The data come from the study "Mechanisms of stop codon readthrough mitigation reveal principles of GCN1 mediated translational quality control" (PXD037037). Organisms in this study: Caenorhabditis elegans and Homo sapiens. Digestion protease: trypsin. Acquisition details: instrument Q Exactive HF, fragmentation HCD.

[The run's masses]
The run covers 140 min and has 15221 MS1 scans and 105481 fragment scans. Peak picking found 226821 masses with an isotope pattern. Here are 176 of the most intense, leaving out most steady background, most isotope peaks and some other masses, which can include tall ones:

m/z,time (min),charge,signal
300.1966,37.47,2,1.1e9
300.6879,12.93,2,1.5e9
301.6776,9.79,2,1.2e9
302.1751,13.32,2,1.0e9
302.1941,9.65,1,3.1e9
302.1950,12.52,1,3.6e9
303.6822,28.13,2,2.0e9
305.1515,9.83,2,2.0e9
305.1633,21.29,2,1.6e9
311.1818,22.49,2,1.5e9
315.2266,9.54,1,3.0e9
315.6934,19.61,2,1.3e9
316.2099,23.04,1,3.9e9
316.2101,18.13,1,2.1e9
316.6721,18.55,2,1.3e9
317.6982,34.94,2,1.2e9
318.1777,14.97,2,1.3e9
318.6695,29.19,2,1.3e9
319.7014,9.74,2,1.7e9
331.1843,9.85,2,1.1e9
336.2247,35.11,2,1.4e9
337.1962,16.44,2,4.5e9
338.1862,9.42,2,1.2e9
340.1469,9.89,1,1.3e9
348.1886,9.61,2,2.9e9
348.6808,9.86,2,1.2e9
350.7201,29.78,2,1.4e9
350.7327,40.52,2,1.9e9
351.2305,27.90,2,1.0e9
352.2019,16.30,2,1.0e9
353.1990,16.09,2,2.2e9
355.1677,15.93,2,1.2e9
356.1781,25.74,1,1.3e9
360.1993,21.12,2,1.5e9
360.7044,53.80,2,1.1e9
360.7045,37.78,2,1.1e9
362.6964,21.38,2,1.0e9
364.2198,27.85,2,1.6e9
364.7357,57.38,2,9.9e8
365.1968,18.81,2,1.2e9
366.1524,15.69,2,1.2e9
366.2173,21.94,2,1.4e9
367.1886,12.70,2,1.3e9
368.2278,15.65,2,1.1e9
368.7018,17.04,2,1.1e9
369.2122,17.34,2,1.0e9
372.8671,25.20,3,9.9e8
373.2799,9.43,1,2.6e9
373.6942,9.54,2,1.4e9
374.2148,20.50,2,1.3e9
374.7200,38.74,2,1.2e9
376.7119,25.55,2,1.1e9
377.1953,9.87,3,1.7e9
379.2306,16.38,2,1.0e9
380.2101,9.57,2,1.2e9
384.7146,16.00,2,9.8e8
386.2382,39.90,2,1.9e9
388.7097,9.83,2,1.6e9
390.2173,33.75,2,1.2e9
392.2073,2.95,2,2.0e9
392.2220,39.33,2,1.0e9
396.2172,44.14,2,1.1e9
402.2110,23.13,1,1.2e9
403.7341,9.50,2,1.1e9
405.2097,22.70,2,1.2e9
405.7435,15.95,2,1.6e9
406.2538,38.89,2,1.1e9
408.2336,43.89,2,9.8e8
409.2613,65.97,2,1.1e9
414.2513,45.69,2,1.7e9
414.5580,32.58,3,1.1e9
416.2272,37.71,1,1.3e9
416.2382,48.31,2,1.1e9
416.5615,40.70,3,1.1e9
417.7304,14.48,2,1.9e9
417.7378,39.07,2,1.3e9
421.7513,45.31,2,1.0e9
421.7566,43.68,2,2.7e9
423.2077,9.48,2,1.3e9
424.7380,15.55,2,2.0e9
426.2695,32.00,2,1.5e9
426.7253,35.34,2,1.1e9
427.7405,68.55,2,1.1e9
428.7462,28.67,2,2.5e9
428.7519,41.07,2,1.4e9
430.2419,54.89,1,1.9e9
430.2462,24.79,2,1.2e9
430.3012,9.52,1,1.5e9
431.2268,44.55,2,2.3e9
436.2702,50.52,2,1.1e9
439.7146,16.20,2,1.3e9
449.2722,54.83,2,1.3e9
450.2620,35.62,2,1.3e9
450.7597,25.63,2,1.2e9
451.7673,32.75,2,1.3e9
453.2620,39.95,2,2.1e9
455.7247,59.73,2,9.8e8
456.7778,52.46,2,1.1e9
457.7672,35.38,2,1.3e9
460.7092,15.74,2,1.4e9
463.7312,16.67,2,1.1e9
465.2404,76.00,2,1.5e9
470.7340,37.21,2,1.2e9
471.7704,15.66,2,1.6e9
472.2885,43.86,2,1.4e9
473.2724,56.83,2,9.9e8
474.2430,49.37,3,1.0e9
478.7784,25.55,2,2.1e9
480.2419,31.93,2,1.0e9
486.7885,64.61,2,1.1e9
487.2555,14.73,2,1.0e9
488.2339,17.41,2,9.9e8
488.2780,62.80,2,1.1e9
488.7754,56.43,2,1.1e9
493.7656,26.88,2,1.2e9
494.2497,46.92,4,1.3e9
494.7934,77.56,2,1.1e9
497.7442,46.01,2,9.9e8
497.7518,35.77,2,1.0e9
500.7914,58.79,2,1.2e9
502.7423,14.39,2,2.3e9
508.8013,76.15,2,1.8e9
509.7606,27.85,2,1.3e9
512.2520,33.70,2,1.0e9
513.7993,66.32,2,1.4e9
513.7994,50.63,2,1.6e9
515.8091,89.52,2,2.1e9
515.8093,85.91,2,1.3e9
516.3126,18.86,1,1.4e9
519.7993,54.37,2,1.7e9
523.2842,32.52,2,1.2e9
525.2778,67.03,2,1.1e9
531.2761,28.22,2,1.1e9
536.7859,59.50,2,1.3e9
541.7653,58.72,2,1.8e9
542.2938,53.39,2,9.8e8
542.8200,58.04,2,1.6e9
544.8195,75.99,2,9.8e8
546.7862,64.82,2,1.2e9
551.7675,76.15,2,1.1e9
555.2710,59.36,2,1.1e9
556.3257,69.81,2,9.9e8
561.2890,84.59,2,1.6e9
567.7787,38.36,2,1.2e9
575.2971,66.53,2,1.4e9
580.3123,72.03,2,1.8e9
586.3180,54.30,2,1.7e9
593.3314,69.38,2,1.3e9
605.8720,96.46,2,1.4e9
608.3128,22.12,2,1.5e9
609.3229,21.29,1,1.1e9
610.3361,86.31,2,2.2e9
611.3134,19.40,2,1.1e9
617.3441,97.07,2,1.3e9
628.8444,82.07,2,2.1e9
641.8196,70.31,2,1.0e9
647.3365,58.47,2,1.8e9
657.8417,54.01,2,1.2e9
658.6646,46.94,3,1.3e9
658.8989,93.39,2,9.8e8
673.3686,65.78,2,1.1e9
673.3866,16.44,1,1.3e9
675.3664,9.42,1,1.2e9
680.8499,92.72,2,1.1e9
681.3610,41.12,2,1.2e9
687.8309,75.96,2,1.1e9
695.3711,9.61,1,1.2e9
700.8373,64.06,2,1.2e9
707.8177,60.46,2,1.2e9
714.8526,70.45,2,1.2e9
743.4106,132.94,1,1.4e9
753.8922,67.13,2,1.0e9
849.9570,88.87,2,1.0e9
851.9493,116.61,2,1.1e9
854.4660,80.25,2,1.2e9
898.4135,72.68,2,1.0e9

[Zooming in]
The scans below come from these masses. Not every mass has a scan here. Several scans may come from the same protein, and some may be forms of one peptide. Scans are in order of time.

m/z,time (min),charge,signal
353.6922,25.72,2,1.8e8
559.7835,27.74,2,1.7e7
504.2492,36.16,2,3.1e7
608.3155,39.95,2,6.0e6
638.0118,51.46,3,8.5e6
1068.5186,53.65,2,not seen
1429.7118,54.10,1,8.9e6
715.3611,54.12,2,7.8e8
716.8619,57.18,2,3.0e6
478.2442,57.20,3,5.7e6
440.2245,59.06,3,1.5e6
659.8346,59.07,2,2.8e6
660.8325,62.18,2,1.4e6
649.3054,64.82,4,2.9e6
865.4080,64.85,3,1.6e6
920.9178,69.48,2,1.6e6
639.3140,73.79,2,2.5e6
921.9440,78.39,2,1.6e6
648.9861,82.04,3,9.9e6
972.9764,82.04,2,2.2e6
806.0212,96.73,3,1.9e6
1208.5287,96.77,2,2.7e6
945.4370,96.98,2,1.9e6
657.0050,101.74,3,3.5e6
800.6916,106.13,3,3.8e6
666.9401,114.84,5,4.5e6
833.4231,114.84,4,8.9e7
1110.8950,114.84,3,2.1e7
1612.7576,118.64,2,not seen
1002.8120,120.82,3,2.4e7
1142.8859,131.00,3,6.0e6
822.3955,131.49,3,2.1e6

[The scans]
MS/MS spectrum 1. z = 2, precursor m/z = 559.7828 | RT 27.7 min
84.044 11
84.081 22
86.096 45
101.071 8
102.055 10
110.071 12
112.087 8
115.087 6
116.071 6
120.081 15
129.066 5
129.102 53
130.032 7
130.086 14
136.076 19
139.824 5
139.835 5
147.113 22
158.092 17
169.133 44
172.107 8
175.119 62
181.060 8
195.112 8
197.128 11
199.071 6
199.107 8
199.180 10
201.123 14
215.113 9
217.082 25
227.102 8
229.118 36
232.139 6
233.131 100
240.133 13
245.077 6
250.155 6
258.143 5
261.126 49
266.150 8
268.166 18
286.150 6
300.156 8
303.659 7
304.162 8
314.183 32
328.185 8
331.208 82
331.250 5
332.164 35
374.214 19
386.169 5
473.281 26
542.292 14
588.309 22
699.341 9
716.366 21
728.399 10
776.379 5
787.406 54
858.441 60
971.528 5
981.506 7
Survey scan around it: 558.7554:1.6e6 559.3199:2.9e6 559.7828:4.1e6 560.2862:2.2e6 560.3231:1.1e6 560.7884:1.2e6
Annotated peaks: 175.119 [y1], 374.214 [y3], 473.281 [y4], 588.309 [y5], 716.366 [y6], 787.406 [y7], 858.441 [y8], 971.528 [y9], 261.126 [b2], 332.164 [b3], 158.092 [y1-NH3], 286.150 [y2-NH3], 699.341 [y6-NH3], 197.128 [b2-CH4SO], 268.166 [b3-CH4SO], 233.131 [a2], 386.169 [int(AAQD)], 84.044 [imm Q-NH3], 86.096 [imm L/I], 101.071 [imm Q], 112.087 [imm R-NH3]
Top candidate: M[Oxidation]LAAQDVAQR [very high]
From: Small ribosomal subunit protein uS11 (RPS14, P62263, Homo sapiens)

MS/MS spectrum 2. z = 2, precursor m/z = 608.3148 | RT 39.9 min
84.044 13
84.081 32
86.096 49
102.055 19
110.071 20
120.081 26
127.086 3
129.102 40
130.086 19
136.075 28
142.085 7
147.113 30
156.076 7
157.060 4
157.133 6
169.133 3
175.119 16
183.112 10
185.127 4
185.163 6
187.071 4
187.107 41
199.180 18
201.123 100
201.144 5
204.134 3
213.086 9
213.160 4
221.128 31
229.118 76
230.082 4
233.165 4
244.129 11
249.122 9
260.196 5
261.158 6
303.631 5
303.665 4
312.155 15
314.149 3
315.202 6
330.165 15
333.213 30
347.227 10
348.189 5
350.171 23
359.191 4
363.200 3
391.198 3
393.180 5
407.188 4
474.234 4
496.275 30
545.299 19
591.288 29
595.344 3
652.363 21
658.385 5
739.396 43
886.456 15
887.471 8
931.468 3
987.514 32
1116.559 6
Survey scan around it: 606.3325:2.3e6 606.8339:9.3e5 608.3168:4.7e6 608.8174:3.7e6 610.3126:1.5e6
Annotated peaks: 147.113 [y1], 333.213 [y2], 496.275 [y3], 595.344 [y4], 652.363 [y5], 739.396 [y6], 987.514 [y8], 1116.559 [y9], 229.118 [b2], 330.165 [b3], 129.102 [y1-H2O], 130.086 [y1-NH3], 315.202 [y2-H2O], 312.155 [b3-H2O], 201.123 [a2], 221.128 [int(TF-CO)], 244.129 [int(SGV)], 249.122 [int(TF)], 350.171 [int(YK[Carboxymethyl])], 391.198 [int(FSGV)], 84.044 [imm E-H2O], 84.081 [imm K-NH3], 102.055 [imm E], 120.081 [imm F], 136.075 [imm Y]
Top candidate: VETFSGVYK[Carboxymethyl]K [moderate]
From: Small ribosomal subunit protein eS7 (RPS7, P62081, Homo sapiens), if the peptide is right

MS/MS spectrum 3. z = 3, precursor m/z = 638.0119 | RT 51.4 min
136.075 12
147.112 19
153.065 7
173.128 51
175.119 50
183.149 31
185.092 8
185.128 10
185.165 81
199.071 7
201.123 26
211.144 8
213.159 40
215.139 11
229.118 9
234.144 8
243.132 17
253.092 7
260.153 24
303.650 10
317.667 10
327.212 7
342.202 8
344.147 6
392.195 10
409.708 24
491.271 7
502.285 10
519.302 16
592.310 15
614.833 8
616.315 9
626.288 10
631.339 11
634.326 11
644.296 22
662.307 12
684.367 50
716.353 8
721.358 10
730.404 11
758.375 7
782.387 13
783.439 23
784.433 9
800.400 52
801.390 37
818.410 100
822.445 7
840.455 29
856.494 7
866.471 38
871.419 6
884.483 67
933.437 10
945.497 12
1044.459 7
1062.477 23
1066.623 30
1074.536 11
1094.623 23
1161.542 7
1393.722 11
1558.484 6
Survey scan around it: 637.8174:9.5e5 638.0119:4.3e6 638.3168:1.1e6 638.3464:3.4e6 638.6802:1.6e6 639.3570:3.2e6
Annotated peaks: 175.119 [y1], 519.302 [y4], 260.153 [y4²⁺], 634.326 [y5], 317.667 [y5²⁺], 721.358 [y6], 818.410 [y7], 409.708 [y7²⁺], 614.833 [y11²⁺], 327.212 [b3], 684.367 [b6], 783.439 [b7], 884.483 [b8], 491.271 [b9²⁺], 1094.623 [b10], 1393.722 [b13], 616.315 [y5-H2O], 800.400 [y7-H2O], 801.390 [y7-NH3], 866.471 [b8-H2O], 631.339 [b12-NH3²⁺], 1066.623 [a10], 173.128 [int(VT-CO)], 183.149 [int(PI-CO)], 185.092 [int(PS)], 201.123 [int(VT)], 211.144 [int(PI)], 215.139 [int(IE-CO)], 243.132 [int(IE)], 344.147 [int(EDV)], 644.296 [int(PSDSTR)]
Top candidate: IGRIEDVTPIPSDSTRR [very high]
From: Small ribosomal subunit protein uS11 (RPS14, P62263, Homo sapiens)

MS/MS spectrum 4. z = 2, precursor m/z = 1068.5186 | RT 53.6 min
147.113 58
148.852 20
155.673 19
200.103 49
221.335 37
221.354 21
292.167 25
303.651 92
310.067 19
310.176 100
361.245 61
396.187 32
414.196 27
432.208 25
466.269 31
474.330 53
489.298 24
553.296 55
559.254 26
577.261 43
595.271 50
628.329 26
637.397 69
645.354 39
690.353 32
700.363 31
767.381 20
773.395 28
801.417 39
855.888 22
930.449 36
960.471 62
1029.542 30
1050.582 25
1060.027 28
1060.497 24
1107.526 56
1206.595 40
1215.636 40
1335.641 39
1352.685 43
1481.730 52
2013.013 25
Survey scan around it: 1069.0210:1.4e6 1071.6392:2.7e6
Annotated peaks: 147.113 [y1], 310.176 [y2], 466.269 [y4], 553.296 [y5], 700.363 [y6], 801.417 [y7], 930.449 [y8], 1029.542 [y9], 1215.636 [y10], 1352.685 [y11], 1481.730 [y12], 200.103 [b2], 1107.526 [b9], 1206.595 [b10], 1335.641 [b11], 292.167 [y2-H2O], 960.471 [y16-NH3²⁺], 855.888 [b15-NH3²⁺], 1060.027 [precursor-NH3²⁺]
Top candidate: AQQNNVEHK[Carboxymethyl]VETFSGVYK [moderate]
From: Small ribosomal subunit protein eS7 (RPS7, P62081, Homo sapiens), if the peptide is right

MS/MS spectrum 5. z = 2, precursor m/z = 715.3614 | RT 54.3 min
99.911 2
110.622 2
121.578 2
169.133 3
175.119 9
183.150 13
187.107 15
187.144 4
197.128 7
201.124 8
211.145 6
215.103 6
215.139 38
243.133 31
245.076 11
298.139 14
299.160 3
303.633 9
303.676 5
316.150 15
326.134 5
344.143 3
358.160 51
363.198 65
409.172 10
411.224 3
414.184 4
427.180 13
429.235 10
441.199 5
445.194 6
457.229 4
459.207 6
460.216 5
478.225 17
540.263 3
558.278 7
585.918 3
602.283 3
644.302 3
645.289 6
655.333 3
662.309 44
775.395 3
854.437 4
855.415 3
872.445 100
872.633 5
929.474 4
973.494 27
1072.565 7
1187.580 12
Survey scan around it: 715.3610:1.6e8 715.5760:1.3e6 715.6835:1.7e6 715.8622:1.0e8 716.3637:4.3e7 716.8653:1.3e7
Annotated peaks: 175.119 [y1], 363.198 [y3], 478.225 [y4], 662.309 [y6], 775.395 [y7], 872.445 [y8], 973.494 [y9], 1072.565 [y10], 1187.580 [y11], 243.133 [b2], 358.160 [b3], 457.229 [b4], 558.278 [b5], 655.333 [b6], 460.216 [y4-H2O], 644.302 [y6-H2O], 645.289 [y6-NH3], 854.437 [y8-H2O], 855.415 [y8-NH3], 540.263 [b5-H2O], 215.139 [a2], 429.235 [a4], 183.150 [int(PI-CO)], 187.107 [int(DV-CO)], 201.124 [int(VT)], 211.145 [int(PI)], 215.103 [int(DV)], 245.076 [int(ED)], 298.139 [int(DVT-H2O)], 316.150 [int(DVT)], 326.134 [int(EDV-H2O)], 344.143 [int(EDV)], 445.194 [int(EDVT)]
Top candidate: IEDVTPIPSDSTR [very high]
From: Small ribosomal subunit protein uS11 (RPS14, P62263, Homo sapiens)

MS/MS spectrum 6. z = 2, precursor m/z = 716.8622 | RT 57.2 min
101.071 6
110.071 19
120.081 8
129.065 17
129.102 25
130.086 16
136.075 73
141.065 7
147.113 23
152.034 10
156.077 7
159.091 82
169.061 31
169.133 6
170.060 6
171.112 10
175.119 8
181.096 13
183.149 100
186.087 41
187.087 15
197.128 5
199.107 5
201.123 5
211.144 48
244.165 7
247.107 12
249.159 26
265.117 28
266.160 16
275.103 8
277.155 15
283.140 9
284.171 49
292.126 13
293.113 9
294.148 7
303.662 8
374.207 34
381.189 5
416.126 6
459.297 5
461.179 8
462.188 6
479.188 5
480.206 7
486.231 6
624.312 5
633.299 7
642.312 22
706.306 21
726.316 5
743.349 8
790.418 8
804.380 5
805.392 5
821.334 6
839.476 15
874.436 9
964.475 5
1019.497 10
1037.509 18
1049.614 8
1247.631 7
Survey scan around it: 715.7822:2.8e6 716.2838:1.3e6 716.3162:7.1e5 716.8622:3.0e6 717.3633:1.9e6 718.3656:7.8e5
Annotated peaks: 147.113 [y1], 284.171 [y2], 486.231 [y4], 633.299 [y5], 381.189 [y6²⁺], 874.436 [y7], 1037.509 [y8], 1247.631 [y10], 624.312 [y10²⁺], 186.087 [b2], 283.140 [b3], 129.102 [y1-H2O], 130.086 [y1-NH3], 266.160 [y2-H2O], 743.349 [y6-H2O], 1019.497 [y8-H2O], 169.061 [b2-NH3], 374.207 [int(PIY)], 101.071 [imm Q], 110.071 [imm H], 120.081 [imm F], 136.075 [imm Y]
Top candidate: GQPIYIQFSN[Deamidated]HK [very high]
From: Polypyrimidine tract-binding protein 1 (PTBP1, P26599, Homo sapiens)

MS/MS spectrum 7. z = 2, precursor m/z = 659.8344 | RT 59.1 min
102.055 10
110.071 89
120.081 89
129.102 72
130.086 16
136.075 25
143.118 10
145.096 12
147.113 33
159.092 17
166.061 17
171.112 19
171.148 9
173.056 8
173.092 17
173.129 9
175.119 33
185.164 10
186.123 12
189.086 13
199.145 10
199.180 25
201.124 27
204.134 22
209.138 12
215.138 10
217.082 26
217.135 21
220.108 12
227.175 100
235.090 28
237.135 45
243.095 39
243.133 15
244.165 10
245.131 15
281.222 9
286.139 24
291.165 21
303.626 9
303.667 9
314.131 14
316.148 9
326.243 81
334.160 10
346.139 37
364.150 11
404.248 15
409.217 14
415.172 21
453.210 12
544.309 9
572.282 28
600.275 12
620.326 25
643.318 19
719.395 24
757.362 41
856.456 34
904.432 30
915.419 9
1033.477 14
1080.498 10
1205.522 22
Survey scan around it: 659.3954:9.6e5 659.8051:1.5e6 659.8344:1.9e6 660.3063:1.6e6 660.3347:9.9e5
Annotated peaks: 147.113 [y1], 204.134 [y2], 291.165 [y3], 404.248 [y4], 620.326 [y6], 719.395 [y7], 856.456 [y8], 217.082 [b2], 364.150 [b3], 600.275 [b5], 915.419 [b8], 129.102 [y1-H2O], 130.086 [y1-NH3], 186.123 [y2-H2O], 346.139 [b3-H2O], 189.086 [a2], 572.282 [a5], 316.148 [int(VTD)], 453.210 [int(HVTD)], 110.071 [imm H], 120.081 [imm F]
Top candidate: DTFVHVTDLSGK [very high]
From: Small ribosomal subunit protein uS11 (RPS14, P62263, Homo sapiens)

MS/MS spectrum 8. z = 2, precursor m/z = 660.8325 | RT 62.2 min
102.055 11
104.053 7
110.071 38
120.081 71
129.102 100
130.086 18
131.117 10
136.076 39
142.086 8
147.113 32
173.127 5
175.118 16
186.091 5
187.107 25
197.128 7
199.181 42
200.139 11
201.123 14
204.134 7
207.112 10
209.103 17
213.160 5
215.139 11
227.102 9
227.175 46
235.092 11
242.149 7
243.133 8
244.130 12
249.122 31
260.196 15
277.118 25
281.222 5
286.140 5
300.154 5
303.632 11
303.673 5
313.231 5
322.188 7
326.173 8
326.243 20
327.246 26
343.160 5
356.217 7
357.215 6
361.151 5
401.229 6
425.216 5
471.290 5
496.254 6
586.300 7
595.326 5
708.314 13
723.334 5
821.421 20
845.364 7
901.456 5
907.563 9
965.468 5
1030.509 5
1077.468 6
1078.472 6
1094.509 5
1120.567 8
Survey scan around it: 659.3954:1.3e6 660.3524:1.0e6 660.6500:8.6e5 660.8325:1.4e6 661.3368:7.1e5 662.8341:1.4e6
Annotated peaks: 147.113 [y1], 260.196 [y2], 723.334 [y6], 965.468 [y8], 1094.509 [y9], 227.175 [b2], 356.217 [b3], 129.102 [y1-H2O], 130.086 [y1-NH3], 357.215 [y3-H2O], 901.456 [y8-CH4SO], 1030.509 [y9-CH4SO], 1077.468 [y9-NH3], 199.181 [a2], 102.055 [imm E], 104.053 [imm M], 1078.472 [y9-NH3 13C]
Top candidate: LLELEM[Oxidation]NSDLK [high]
From: Small ribosomal subunit protein eS7 (RPS7, P62081, Homo sapiens)

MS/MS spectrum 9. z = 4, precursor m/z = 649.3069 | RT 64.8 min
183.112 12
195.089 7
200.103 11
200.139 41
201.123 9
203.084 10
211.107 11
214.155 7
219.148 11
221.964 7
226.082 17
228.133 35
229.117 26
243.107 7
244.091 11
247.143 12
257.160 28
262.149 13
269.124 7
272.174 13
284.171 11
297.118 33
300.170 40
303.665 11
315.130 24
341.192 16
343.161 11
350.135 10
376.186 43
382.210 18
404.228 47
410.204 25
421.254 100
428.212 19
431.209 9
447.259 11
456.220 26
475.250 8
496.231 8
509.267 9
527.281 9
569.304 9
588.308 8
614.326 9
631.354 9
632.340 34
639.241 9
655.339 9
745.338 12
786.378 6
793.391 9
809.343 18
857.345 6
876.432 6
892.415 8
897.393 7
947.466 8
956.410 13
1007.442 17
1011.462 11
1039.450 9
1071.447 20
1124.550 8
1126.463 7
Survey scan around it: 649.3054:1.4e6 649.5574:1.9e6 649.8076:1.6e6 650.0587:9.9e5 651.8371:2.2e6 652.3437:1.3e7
Annotated peaks: 284.171 [y2], 341.192 [y3], 456.220 [y4], 569.304 [y5], 793.391 [y7], 1011.462 [y9], 1124.550 [y10], 244.091 [b2], 315.130 [b3], 428.212 [b4], 527.281 [b5], 655.339 [b6], 786.378 [b7], 876.432 [y8-CH4SO], 947.466 [y9-CH4SO], 226.082 [b2-H2O], 297.118 [b3-H2O], 410.204 [b4-H2O], 509.267 [b5-H2O], 1126.463 [b11-NH3]
Top candidate: ENALVQMADGNQAQLAM[Oxidation]SHLN[Deamidated]GHK [very high]
From: Polypyrimidine tract-binding protein 1 (PTBP1, P26599, Homo sapiens)

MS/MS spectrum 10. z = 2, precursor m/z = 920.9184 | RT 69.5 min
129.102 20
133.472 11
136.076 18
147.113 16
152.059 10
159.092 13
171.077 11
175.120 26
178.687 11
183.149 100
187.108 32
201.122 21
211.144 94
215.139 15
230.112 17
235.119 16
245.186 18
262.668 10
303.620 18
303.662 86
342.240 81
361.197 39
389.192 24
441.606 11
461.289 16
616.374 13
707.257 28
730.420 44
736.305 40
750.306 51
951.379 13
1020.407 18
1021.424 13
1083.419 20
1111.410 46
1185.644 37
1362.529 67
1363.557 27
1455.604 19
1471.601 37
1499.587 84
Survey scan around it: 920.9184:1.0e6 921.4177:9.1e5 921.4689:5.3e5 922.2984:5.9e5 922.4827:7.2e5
Annotated peaks: -
Top candidate: not identified

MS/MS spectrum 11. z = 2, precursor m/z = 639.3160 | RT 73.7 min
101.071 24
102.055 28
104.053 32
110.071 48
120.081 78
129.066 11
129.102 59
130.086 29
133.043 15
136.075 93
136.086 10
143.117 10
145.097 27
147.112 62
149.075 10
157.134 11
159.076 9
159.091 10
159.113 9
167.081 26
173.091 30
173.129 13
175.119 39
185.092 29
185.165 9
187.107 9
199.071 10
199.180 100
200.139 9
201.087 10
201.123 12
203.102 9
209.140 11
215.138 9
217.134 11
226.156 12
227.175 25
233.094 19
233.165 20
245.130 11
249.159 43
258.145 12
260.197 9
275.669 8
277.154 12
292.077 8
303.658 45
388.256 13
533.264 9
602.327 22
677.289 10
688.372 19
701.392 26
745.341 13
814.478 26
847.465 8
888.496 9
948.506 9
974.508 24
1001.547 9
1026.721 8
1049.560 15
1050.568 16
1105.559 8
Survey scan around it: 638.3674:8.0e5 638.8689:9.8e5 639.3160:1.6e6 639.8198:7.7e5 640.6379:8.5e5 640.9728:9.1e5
Annotated peaks: 175.119 [y1], 602.327 [y5], 701.392 [y6], 814.478 [y7], 974.508 [y8], 1105.559 [y9], 173.091 [b2], 145.097 [a2], 102.055 [imm E], 104.053 [imm M], 133.043 [imm C(cam)]
Top candidate: TAMC[Carbamidomethyl]LVNELAR [high]
From: Double-stranded RNA-binding protein Staufen homolog 2 (STAU2, Q9NUL3, Homo sapiens)

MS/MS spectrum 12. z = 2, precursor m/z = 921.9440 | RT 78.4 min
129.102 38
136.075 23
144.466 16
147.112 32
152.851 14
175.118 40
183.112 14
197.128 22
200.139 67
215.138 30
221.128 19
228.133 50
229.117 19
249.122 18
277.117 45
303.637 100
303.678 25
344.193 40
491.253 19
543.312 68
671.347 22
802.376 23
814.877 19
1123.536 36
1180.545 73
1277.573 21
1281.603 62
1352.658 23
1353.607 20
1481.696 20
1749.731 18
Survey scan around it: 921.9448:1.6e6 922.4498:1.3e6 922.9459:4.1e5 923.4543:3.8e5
Annotated peaks: 175.118 [y1], 671.347 [y5], 802.376 [y6], 1123.536 [y9], 1180.545 [y10], 1281.603 [y11], 1352.658 [y12], 1481.696 [y13], 814.877 [y14²⁺], 215.138 [b2], 491.253 [b4], 197.128 [b2-H2O], 344.193 [b3-H2O], 221.128 [int(TF-CO)], 249.122 [int(TF)], 277.117 [int(FE)], 136.075 [imm Y]
Top candidate: LTFEATGPSHMSFYVR [very high]
From: Endoplasmic reticulum metallopeptidase 1 (ERMP1, Q7Z2K6, Homo sapiens)

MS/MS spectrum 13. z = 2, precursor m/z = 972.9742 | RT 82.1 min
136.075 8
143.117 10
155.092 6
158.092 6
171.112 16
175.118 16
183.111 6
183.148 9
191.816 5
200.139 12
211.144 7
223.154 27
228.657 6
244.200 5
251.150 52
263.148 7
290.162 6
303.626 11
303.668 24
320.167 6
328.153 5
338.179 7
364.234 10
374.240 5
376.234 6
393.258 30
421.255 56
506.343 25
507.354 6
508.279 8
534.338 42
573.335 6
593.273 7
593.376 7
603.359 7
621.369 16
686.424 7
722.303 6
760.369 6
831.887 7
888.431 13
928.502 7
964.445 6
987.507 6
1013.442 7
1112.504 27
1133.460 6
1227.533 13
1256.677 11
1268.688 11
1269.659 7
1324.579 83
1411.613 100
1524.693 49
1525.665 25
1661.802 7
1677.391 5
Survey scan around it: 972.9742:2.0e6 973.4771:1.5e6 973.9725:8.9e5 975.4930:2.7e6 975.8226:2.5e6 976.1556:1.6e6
Annotated peaks: 175.118 [y1], 593.273 [y5], 722.303 [y6], 1013.442 [y8], 1112.504 [y9], 1227.533 [y10], 1324.579 [y11], 1411.613 [y12], 1524.693 [y13], 171.112 [b2], 421.255 [b4], 534.338 [b5], 621.369 [b6], 158.092 [y1-NH3], 603.359 [b6-H2O], 143.117 [a2], 393.258 [a4], 506.343 [a5], 593.376 [a6], 223.154 [int(LH-CO)], 251.150 [int(LH)], 338.179 [int(HLS)], 364.234 [int(ILH)], 136.075 [imm Y]
Top candidate: GILHLSPDVYQEMEASR [very high]
From: Double-stranded RNA-binding protein Staufen homolog 2 (STAU2, Q9NUL3, Homo sapiens)

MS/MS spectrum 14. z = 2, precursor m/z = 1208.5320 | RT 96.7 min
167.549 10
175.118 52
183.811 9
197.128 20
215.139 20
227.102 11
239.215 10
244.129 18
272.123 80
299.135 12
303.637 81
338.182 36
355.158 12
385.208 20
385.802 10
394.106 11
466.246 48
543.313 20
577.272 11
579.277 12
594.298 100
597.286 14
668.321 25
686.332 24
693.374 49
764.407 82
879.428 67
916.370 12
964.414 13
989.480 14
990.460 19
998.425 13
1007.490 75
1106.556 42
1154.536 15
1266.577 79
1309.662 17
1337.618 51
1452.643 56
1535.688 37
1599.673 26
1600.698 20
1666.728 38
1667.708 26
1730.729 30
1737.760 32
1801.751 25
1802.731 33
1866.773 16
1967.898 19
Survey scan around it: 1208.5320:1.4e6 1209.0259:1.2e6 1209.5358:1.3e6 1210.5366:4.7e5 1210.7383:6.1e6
Annotated peaks: 175.118 [y1], 338.182 [y2], 466.246 [y3], 594.298 [y4], 693.374 [y5], 764.407 [y6], 879.428 [y7], 1007.490 [y8], 1106.556 [y9], 1266.577 [y10], 1337.618 [y11], 1452.643 [y12], 1599.673 [y13], 1730.729 [y14], 1801.751 [y15], 272.123 [b3], 385.208 [b4], 686.332 [b7], 964.414 [b9], 577.272 [y4-NH3], 989.480 [y8-H2O], 990.460 [y8-NH3], 1535.688 [y13-CH4SO], 1666.728 [y14-CH4SO], 1737.760 [y15-CH4SO], 597.286 [b6-H2O], 668.321 [b7-H2O], 244.129 [a3], 197.128 [int(LT-H2O)], 215.139 [int(LT)], 394.106 [int(MM[Oxidation]D)]
Top candidate: DGVLTEAMM[Oxidation]DAC[Carbamidomethyl]VQDAVQQYR [high]; or DGVLTEAM[Oxidation]MDAC[Carbamidomethyl]VQDAVQQYR [very low]
The doubt is over which residue is modified.
From: ATPase family AAA domain-containing protein 3B (ATAD3B, Q5T9A4, Homo sapiens)

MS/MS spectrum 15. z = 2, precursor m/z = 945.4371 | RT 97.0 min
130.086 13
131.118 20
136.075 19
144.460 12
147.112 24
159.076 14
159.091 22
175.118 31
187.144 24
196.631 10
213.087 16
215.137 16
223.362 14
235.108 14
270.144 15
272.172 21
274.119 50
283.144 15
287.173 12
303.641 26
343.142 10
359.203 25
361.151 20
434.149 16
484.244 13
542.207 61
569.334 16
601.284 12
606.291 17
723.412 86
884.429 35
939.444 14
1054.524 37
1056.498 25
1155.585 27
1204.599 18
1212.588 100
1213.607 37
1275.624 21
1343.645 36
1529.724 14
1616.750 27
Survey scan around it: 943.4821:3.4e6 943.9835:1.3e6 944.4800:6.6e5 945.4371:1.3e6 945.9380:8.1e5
Annotated peaks: -
Top candidate: unidentified

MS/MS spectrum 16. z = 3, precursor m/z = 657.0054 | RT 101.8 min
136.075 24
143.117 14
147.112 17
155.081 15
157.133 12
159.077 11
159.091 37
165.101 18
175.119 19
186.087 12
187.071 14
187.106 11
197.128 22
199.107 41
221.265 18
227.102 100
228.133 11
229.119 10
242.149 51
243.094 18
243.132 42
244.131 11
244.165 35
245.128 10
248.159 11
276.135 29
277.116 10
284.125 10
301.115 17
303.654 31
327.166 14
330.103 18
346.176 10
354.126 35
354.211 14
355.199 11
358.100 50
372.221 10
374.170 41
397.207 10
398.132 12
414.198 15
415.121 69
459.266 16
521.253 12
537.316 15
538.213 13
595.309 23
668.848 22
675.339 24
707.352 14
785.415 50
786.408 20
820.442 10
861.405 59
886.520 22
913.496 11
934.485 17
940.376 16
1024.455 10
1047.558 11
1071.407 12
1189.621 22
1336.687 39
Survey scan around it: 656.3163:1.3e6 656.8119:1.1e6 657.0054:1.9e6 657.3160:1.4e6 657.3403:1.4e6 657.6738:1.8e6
Annotated peaks: 913.496 [b8], 1189.621 [b10], 595.309 [b10²⁺], 1336.687 [b11], 668.848 [b11²⁺], 242.149 [y2-H2O], 243.132 [y2-NH3]
Top candidate: K[Carbamidomethyl]LTGKDVNFEFPEFQL [very low]; or KLTGK[Carbamidomethyl]DVNFEFPEFQL [very low]
The doubt is over which residue is modified.
From: Small ribosomal subunit protein eS7 (RPS7, P62081, Homo sapiens), if the peptide is right

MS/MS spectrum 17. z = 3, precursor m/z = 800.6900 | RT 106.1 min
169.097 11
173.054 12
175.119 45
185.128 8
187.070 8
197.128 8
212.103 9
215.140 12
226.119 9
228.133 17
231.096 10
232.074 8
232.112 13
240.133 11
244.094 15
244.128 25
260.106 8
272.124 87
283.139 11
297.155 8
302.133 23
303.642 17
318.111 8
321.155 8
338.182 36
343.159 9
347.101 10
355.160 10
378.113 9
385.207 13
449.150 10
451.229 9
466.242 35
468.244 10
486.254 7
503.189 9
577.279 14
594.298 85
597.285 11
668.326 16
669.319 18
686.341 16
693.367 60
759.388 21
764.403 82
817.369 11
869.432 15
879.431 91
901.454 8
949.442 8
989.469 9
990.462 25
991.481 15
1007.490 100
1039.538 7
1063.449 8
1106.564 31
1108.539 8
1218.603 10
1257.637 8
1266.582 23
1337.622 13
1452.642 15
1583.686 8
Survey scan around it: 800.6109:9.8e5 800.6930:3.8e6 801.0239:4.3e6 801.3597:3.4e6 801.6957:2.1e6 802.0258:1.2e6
Relative to scan 14, the neutral mass is about 16.00 Da lighter. Shared peaks include that scan's y5, y6, y7, y8, y9, y10, y11 and y12. Shifted by that mass: that scan's y13 to 1583.686.
Annotated peaks: 175.119 [y1], 338.182 [y2], 466.242 [y3], 594.298 [y4], 693.367 [y5], 764.403 [y6], 879.431 [y7], 1007.490 [y8], 1106.564 [y9], 1266.582 [y10], 1337.622 [y11], 669.319 [y11²⁺], 1452.642 [y12], 1583.686 [y13], 173.054 [b2], 272.124 [b3], 385.207 [b4], 486.254 [b5], 686.341 [b7], 817.369 [b8], 1063.449 [b10], 321.155 [y2-NH3], 989.469 [y8-H2O], 990.462 [y8-NH3], 468.244 [b5-H2O], 597.285 [b6-H2O], 668.326 [b7-H2O], 244.128 [a3], 187.070 [int(DA)], 197.128 [int(LT-H2O)], 215.140 [int(LT)], 228.133 [int(VQ)], 231.096 [int(TE)], 232.074 [int(AC[Carbamidomethyl])], 232.112 [int(C[Carbamidomethyl]V-CO)], 244.094 [int(QD)], 260.106 [int(C[Carbamidomethyl]V)], 302.133 [int(TEA)], 318.111 [int(MDA)], 343.159 [int(VQD)], 347.101 [int(DAC[Carbamidomethyl])], 378.113 [int(MMD)], 449.150 [int(AMMD)], 503.189 [int(C[Carbamidomethyl]VQD)]
Top candidate: DGVLTEAMMDAC[Carbamidomethyl]VQDAVQQYR [very high]
From: ATPase family AAA domain-containing protein 3B (ATAD3B, Q5T9A4, Homo sapiens)

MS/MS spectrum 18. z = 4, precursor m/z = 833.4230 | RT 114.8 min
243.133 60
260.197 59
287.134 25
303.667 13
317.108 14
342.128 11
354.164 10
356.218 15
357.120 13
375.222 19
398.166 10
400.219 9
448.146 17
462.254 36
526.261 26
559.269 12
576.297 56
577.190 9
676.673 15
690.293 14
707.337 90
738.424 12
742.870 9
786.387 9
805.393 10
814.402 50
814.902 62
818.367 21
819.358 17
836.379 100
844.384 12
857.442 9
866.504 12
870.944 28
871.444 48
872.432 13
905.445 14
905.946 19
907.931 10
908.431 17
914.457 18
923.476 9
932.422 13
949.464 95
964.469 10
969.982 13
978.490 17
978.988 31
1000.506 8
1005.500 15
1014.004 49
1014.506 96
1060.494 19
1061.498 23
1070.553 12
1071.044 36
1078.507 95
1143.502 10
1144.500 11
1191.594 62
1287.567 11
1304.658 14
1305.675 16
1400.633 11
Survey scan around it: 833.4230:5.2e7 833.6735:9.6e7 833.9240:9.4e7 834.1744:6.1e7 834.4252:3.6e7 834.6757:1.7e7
Annotated peaks: 260.197 [y2], 375.222 [y3], 462.254 [y4], 576.297 [y5], 707.337 [y6], 836.379 [y7], 949.464 [y8], 1078.507 [y9], 1191.594 [y10], 1304.658 [y11], 866.504 [b8], 814.402 [b15²⁺], 870.944 [b16²⁺], 914.457 [b17²⁺], 978.490 [b18²⁺], 1014.004 [b19²⁺], 1070.553 [b20²⁺], 559.269 [y5-NH3], 818.367 [y7-H2O], 819.358 [y7-NH3], 1060.494 [y9-H2O], 872.432 [y16-NH3²⁺], 805.393 [b15-H2O²⁺], 905.445 [b17-H2O²⁺], 905.946 [b17-NH3²⁺], 969.982 [b18-NH3²⁺], 1005.500 [b19-NH3²⁺], 243.133 [int(LE)], 287.134 [int(SQA)], 317.108 [int(NSD)], 342.128 [int(PDE)], 356.218 [int(LLE)], 398.166 [int(PNGE)], 400.219 [int(ISQA)], 448.146 [int(MNSD)], 526.261 [int(PNGEK)], 814.902 [b15²⁺ 13C], 871.444 [b16²⁺ 13C], 978.988 [b18²⁺ 13C], 1014.506 [b19²⁺ 13C], 1061.498 [y9-H2O 13C]
Top candidate: IVKPNGEKPDEFESGISQALLELEMNSDLK [very high]
From: Small ribosomal subunit protein eS7 (RPS7, P62081, Homo sapiens)

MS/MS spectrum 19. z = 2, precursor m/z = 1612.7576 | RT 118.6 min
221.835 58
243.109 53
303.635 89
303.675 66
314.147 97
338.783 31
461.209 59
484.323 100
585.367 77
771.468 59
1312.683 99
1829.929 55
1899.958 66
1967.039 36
Annotated peaks: 484.323 [y4], 585.367 [y5], 771.468 [y7], 1312.683 [y11], 1899.958 [y17], 243.109 [b2], 314.147 [b3], 461.209 [b4]
Top candidate: NQAFIEM[Oxidation]NTEEAANTMVNYYTSVTPVLR as its M+2 isotope [high]
From: Polypyrimidine tract-binding protein 1 (PTBP1, P26599, Homo sapiens)

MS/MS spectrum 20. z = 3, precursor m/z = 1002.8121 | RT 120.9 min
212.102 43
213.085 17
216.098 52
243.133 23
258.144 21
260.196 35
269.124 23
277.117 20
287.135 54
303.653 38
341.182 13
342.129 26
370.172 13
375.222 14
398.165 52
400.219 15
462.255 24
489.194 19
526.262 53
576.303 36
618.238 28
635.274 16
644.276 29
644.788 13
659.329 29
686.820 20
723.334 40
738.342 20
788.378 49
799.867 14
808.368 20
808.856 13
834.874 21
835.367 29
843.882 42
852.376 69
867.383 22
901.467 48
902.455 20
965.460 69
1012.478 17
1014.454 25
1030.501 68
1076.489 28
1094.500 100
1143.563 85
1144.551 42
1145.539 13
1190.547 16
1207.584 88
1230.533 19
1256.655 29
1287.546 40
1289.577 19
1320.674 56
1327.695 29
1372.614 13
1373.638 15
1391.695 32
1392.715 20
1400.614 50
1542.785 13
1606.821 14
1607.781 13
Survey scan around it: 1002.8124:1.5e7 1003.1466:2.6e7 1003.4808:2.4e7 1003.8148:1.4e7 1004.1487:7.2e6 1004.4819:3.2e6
Against scan 8, the neutral mass is about 1685.76 Da heavier. The peaks in common include scan 8's y2, y6, y8 and y9.
Annotated peaks: 260.196 [y2], 375.222 [y3], 462.255 [y4], 576.303 [y5], 723.334 [y6], 852.376 [y7], 965.460 [y8], 1094.500 [y9], 1207.584 [y10], 1320.674 [y11], 1391.695 [y12], 212.102 [b2], 269.124 [b3], 398.165 [b4], 526.262 [b5], 738.342 [b7], 867.383 [b8], 1014.454 [b9], 1230.533 [b11], 1287.546 [b12], 644.276 [b12²⁺], 1400.614 [b13], 808.368 [b15²⁺], 843.882 [b16²⁺], 788.378 [y7-CH4SO], 901.467 [y8-CH4SO], 1030.501 [y9-CH4SO], 1076.489 [y9-H2O], 1190.547 [y10-NH3], 635.274 [b12-H2O²⁺], 834.874 [b16-H2O²⁺], 1012.478 [b19-H2O²⁺], 370.172 [a4], 213.085 [int(PD)], 216.098 [int(SQ)], 243.133 [int(LE)], 258.144 [int(EK)], 277.117 [int(EF)], 287.135 [int(SQA)], 341.182 [int(KPD)], 342.129 [int(PDE)], 400.219 [int(ISQA)], 489.194 [int(PDEF)], 618.238 [int(PDEFE)]
Top candidate: PNGEKPDEFESGISQALLELEM[Oxidation]NSDLK [very high]
From: Small ribosomal subunit protein eS7 (RPS7, P62081, Homo sapiens)

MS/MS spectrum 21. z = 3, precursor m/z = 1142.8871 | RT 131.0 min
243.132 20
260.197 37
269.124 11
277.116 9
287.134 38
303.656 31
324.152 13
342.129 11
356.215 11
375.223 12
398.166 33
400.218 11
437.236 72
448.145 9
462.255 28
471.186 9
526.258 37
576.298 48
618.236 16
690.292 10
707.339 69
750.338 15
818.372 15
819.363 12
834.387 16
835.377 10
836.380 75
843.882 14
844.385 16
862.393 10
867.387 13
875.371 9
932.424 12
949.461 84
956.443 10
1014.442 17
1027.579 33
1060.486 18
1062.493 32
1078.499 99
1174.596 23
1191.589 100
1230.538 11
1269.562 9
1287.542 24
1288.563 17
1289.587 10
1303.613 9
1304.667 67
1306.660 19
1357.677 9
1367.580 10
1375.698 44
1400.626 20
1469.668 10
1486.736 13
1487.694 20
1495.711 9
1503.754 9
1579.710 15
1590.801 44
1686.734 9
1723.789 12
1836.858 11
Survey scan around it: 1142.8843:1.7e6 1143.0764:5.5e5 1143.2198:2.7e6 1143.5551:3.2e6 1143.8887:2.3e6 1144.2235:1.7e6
Annotated peaks: -
Top candidate: unidentified

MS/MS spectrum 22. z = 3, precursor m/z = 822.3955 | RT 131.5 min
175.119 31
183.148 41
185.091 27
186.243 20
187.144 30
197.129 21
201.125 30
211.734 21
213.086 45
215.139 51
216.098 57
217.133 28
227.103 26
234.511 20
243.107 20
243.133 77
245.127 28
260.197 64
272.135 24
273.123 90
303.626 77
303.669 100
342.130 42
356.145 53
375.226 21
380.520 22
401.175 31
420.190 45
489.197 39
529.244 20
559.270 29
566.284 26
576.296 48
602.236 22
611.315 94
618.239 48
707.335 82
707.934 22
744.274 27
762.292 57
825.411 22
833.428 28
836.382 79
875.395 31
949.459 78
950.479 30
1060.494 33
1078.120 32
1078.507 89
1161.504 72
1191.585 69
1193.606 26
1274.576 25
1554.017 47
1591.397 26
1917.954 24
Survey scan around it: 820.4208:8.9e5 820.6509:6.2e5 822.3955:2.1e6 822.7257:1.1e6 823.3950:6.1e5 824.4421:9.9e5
Compared with scan 18, the neutral mass is about 865.50 Da lighter. Recurring here: that scan's y2, y3, y5, y6, y7, y8, y9 and y10.
Annotated peaks: 260.197 [y2], 375.226 [y3], 576.296 [y5], 707.335 [y6], 836.382 [y7], 949.459 [y8], 1078.507 [y9], 1191.585 [y10], 213.086 [b2], 342.130 [b3], 489.197 [b4], 618.239 [b5], 762.292 [b7], 1161.504 [b11], 1274.576 [b12], 559.270 [y5-NH3], 1060.494 [y9-H2O], 744.274 [b7-H2O], 185.091 [a2], 201.125 [int(IS)], 215.139 [int(LE-CO)], 216.098 [int(SQ)], 243.133 [int(LE)]
Top candidate: PDEFESGISQALLELEMNSDLK [very high]
From: Small ribosomal subunit protein eS7 (RPS7, P62081, Homo sapiens)

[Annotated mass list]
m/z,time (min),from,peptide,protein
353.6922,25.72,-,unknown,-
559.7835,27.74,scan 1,M[Oxidation]LAAQDVAQR,RPS14
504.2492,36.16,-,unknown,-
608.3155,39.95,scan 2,VETFSGVYK[Carboxymethyl]K (uncertain),"RPS7, if the peptide is right"
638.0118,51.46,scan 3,IGRIEDVTPIPSDSTRR,RPS14
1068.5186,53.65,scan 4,AQQNNVEHK[Carboxymethyl]VETFSGVYK (uncertain),"RPS7, if the peptide is right"
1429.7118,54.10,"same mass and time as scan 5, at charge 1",IEDVTPIPSDSTR,RPS14
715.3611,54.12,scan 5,IEDVTPIPSDSTR,RPS14
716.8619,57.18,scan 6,GQPIYIQFSN[Deamidated]HK,PTBP1
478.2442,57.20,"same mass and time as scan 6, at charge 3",GQPIYIQFSN[Deamidated]HK,PTBP1
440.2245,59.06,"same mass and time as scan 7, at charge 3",DTFVHVTDLSGK,RPS14
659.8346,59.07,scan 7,DTFVHVTDLSGK,RPS14
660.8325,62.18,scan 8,LLELEM[Oxidation]NSDLK,RPS7
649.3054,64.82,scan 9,ENALVQMADGNQAQLAM[Oxidation]SHLN[Deamidated]GHK,PTBP1
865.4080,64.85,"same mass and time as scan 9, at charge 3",ENALVQMADGNQAQLAM[Oxidation]SHLN[Deamidated]GHK,PTBP1
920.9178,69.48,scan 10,unknown,-
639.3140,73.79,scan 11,TAMC[Carbamidomethyl]LVNELAR,STAU2
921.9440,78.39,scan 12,LTFEATGPSHMSFYVR,ERMP1
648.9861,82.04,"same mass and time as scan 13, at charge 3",GILHLSPDVYQEMEASR,STAU2
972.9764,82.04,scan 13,GILHLSPDVYQEMEASR,STAU2
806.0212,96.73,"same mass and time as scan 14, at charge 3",DGVLTEAMM[Oxidation]DAC[Carbamidomethyl]VQDAVQQYR (site uncertain),ATAD3B
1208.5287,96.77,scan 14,DGVLTEAMM[Oxidation]DAC[Carbamidomethyl]VQDAVQQYR (site uncertain),ATAD3B
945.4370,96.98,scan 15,unknown,-
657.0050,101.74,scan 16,K[Carbamidomethyl]LTGKDVNFEFPEFQL (only a guess),"RPS7, if the peptide is right"
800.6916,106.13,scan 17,DGVLTEAMMDAC[Carbamidomethyl]VQDAVQQYR,ATAD3B
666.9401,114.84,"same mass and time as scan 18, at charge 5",IVKPNGEKPDEFESGISQALLELEMNSDLK,RPS7
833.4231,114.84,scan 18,IVKPNGEKPDEFESGISQALLELEMNSDLK,RPS7
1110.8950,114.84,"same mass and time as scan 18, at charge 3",IVKPNGEKPDEFESGISQALLELEMNSDLK,RPS7
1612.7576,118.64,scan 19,NQAFIEM[Oxidation]NTEEAANTMVNYYTSVTPVLR as its M+2 isotope,PTBP1
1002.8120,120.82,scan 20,PNGEKPDEFESGISQALLELEM[Oxidation]NSDLK,RPS7
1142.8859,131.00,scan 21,unknown,-
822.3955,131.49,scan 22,PDEFESGISQALLELEMNSDLK,RPS7

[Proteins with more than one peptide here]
- Scans 1, 3, 5 and 7: 4 peptides of Small ribosomal subunit protein uS11 (RPS14, P62263, Homo sapiens). These scans cover residues 39-50, 75-84 and 126-142 of its 151 residues.
- Scans 6, 9 and 19: 3 peptides of Polypyrimidine tract-binding protein 1 (PTBP1, P26599, Homo sapiens). These scans cover residues 95-134 and 401-424 of its 557 residues.
- Scans 8, 18, 20 and 22: 4 peptides of Small ribosomal subunit protein eS7 (RPS7, P62081, Homo sapiens). These scans cover residues 8-37 of its 194 residues. Scans 2, 4 and 16 may belong here too.
- Scans 11 and 13: 2 peptides of Double-stranded RNA-binding protein Staufen homolog 2 (STAU2, Q9NUL3, Homo sapiens). These scans cover residues 8-18 and 411-427 of its 570 residues.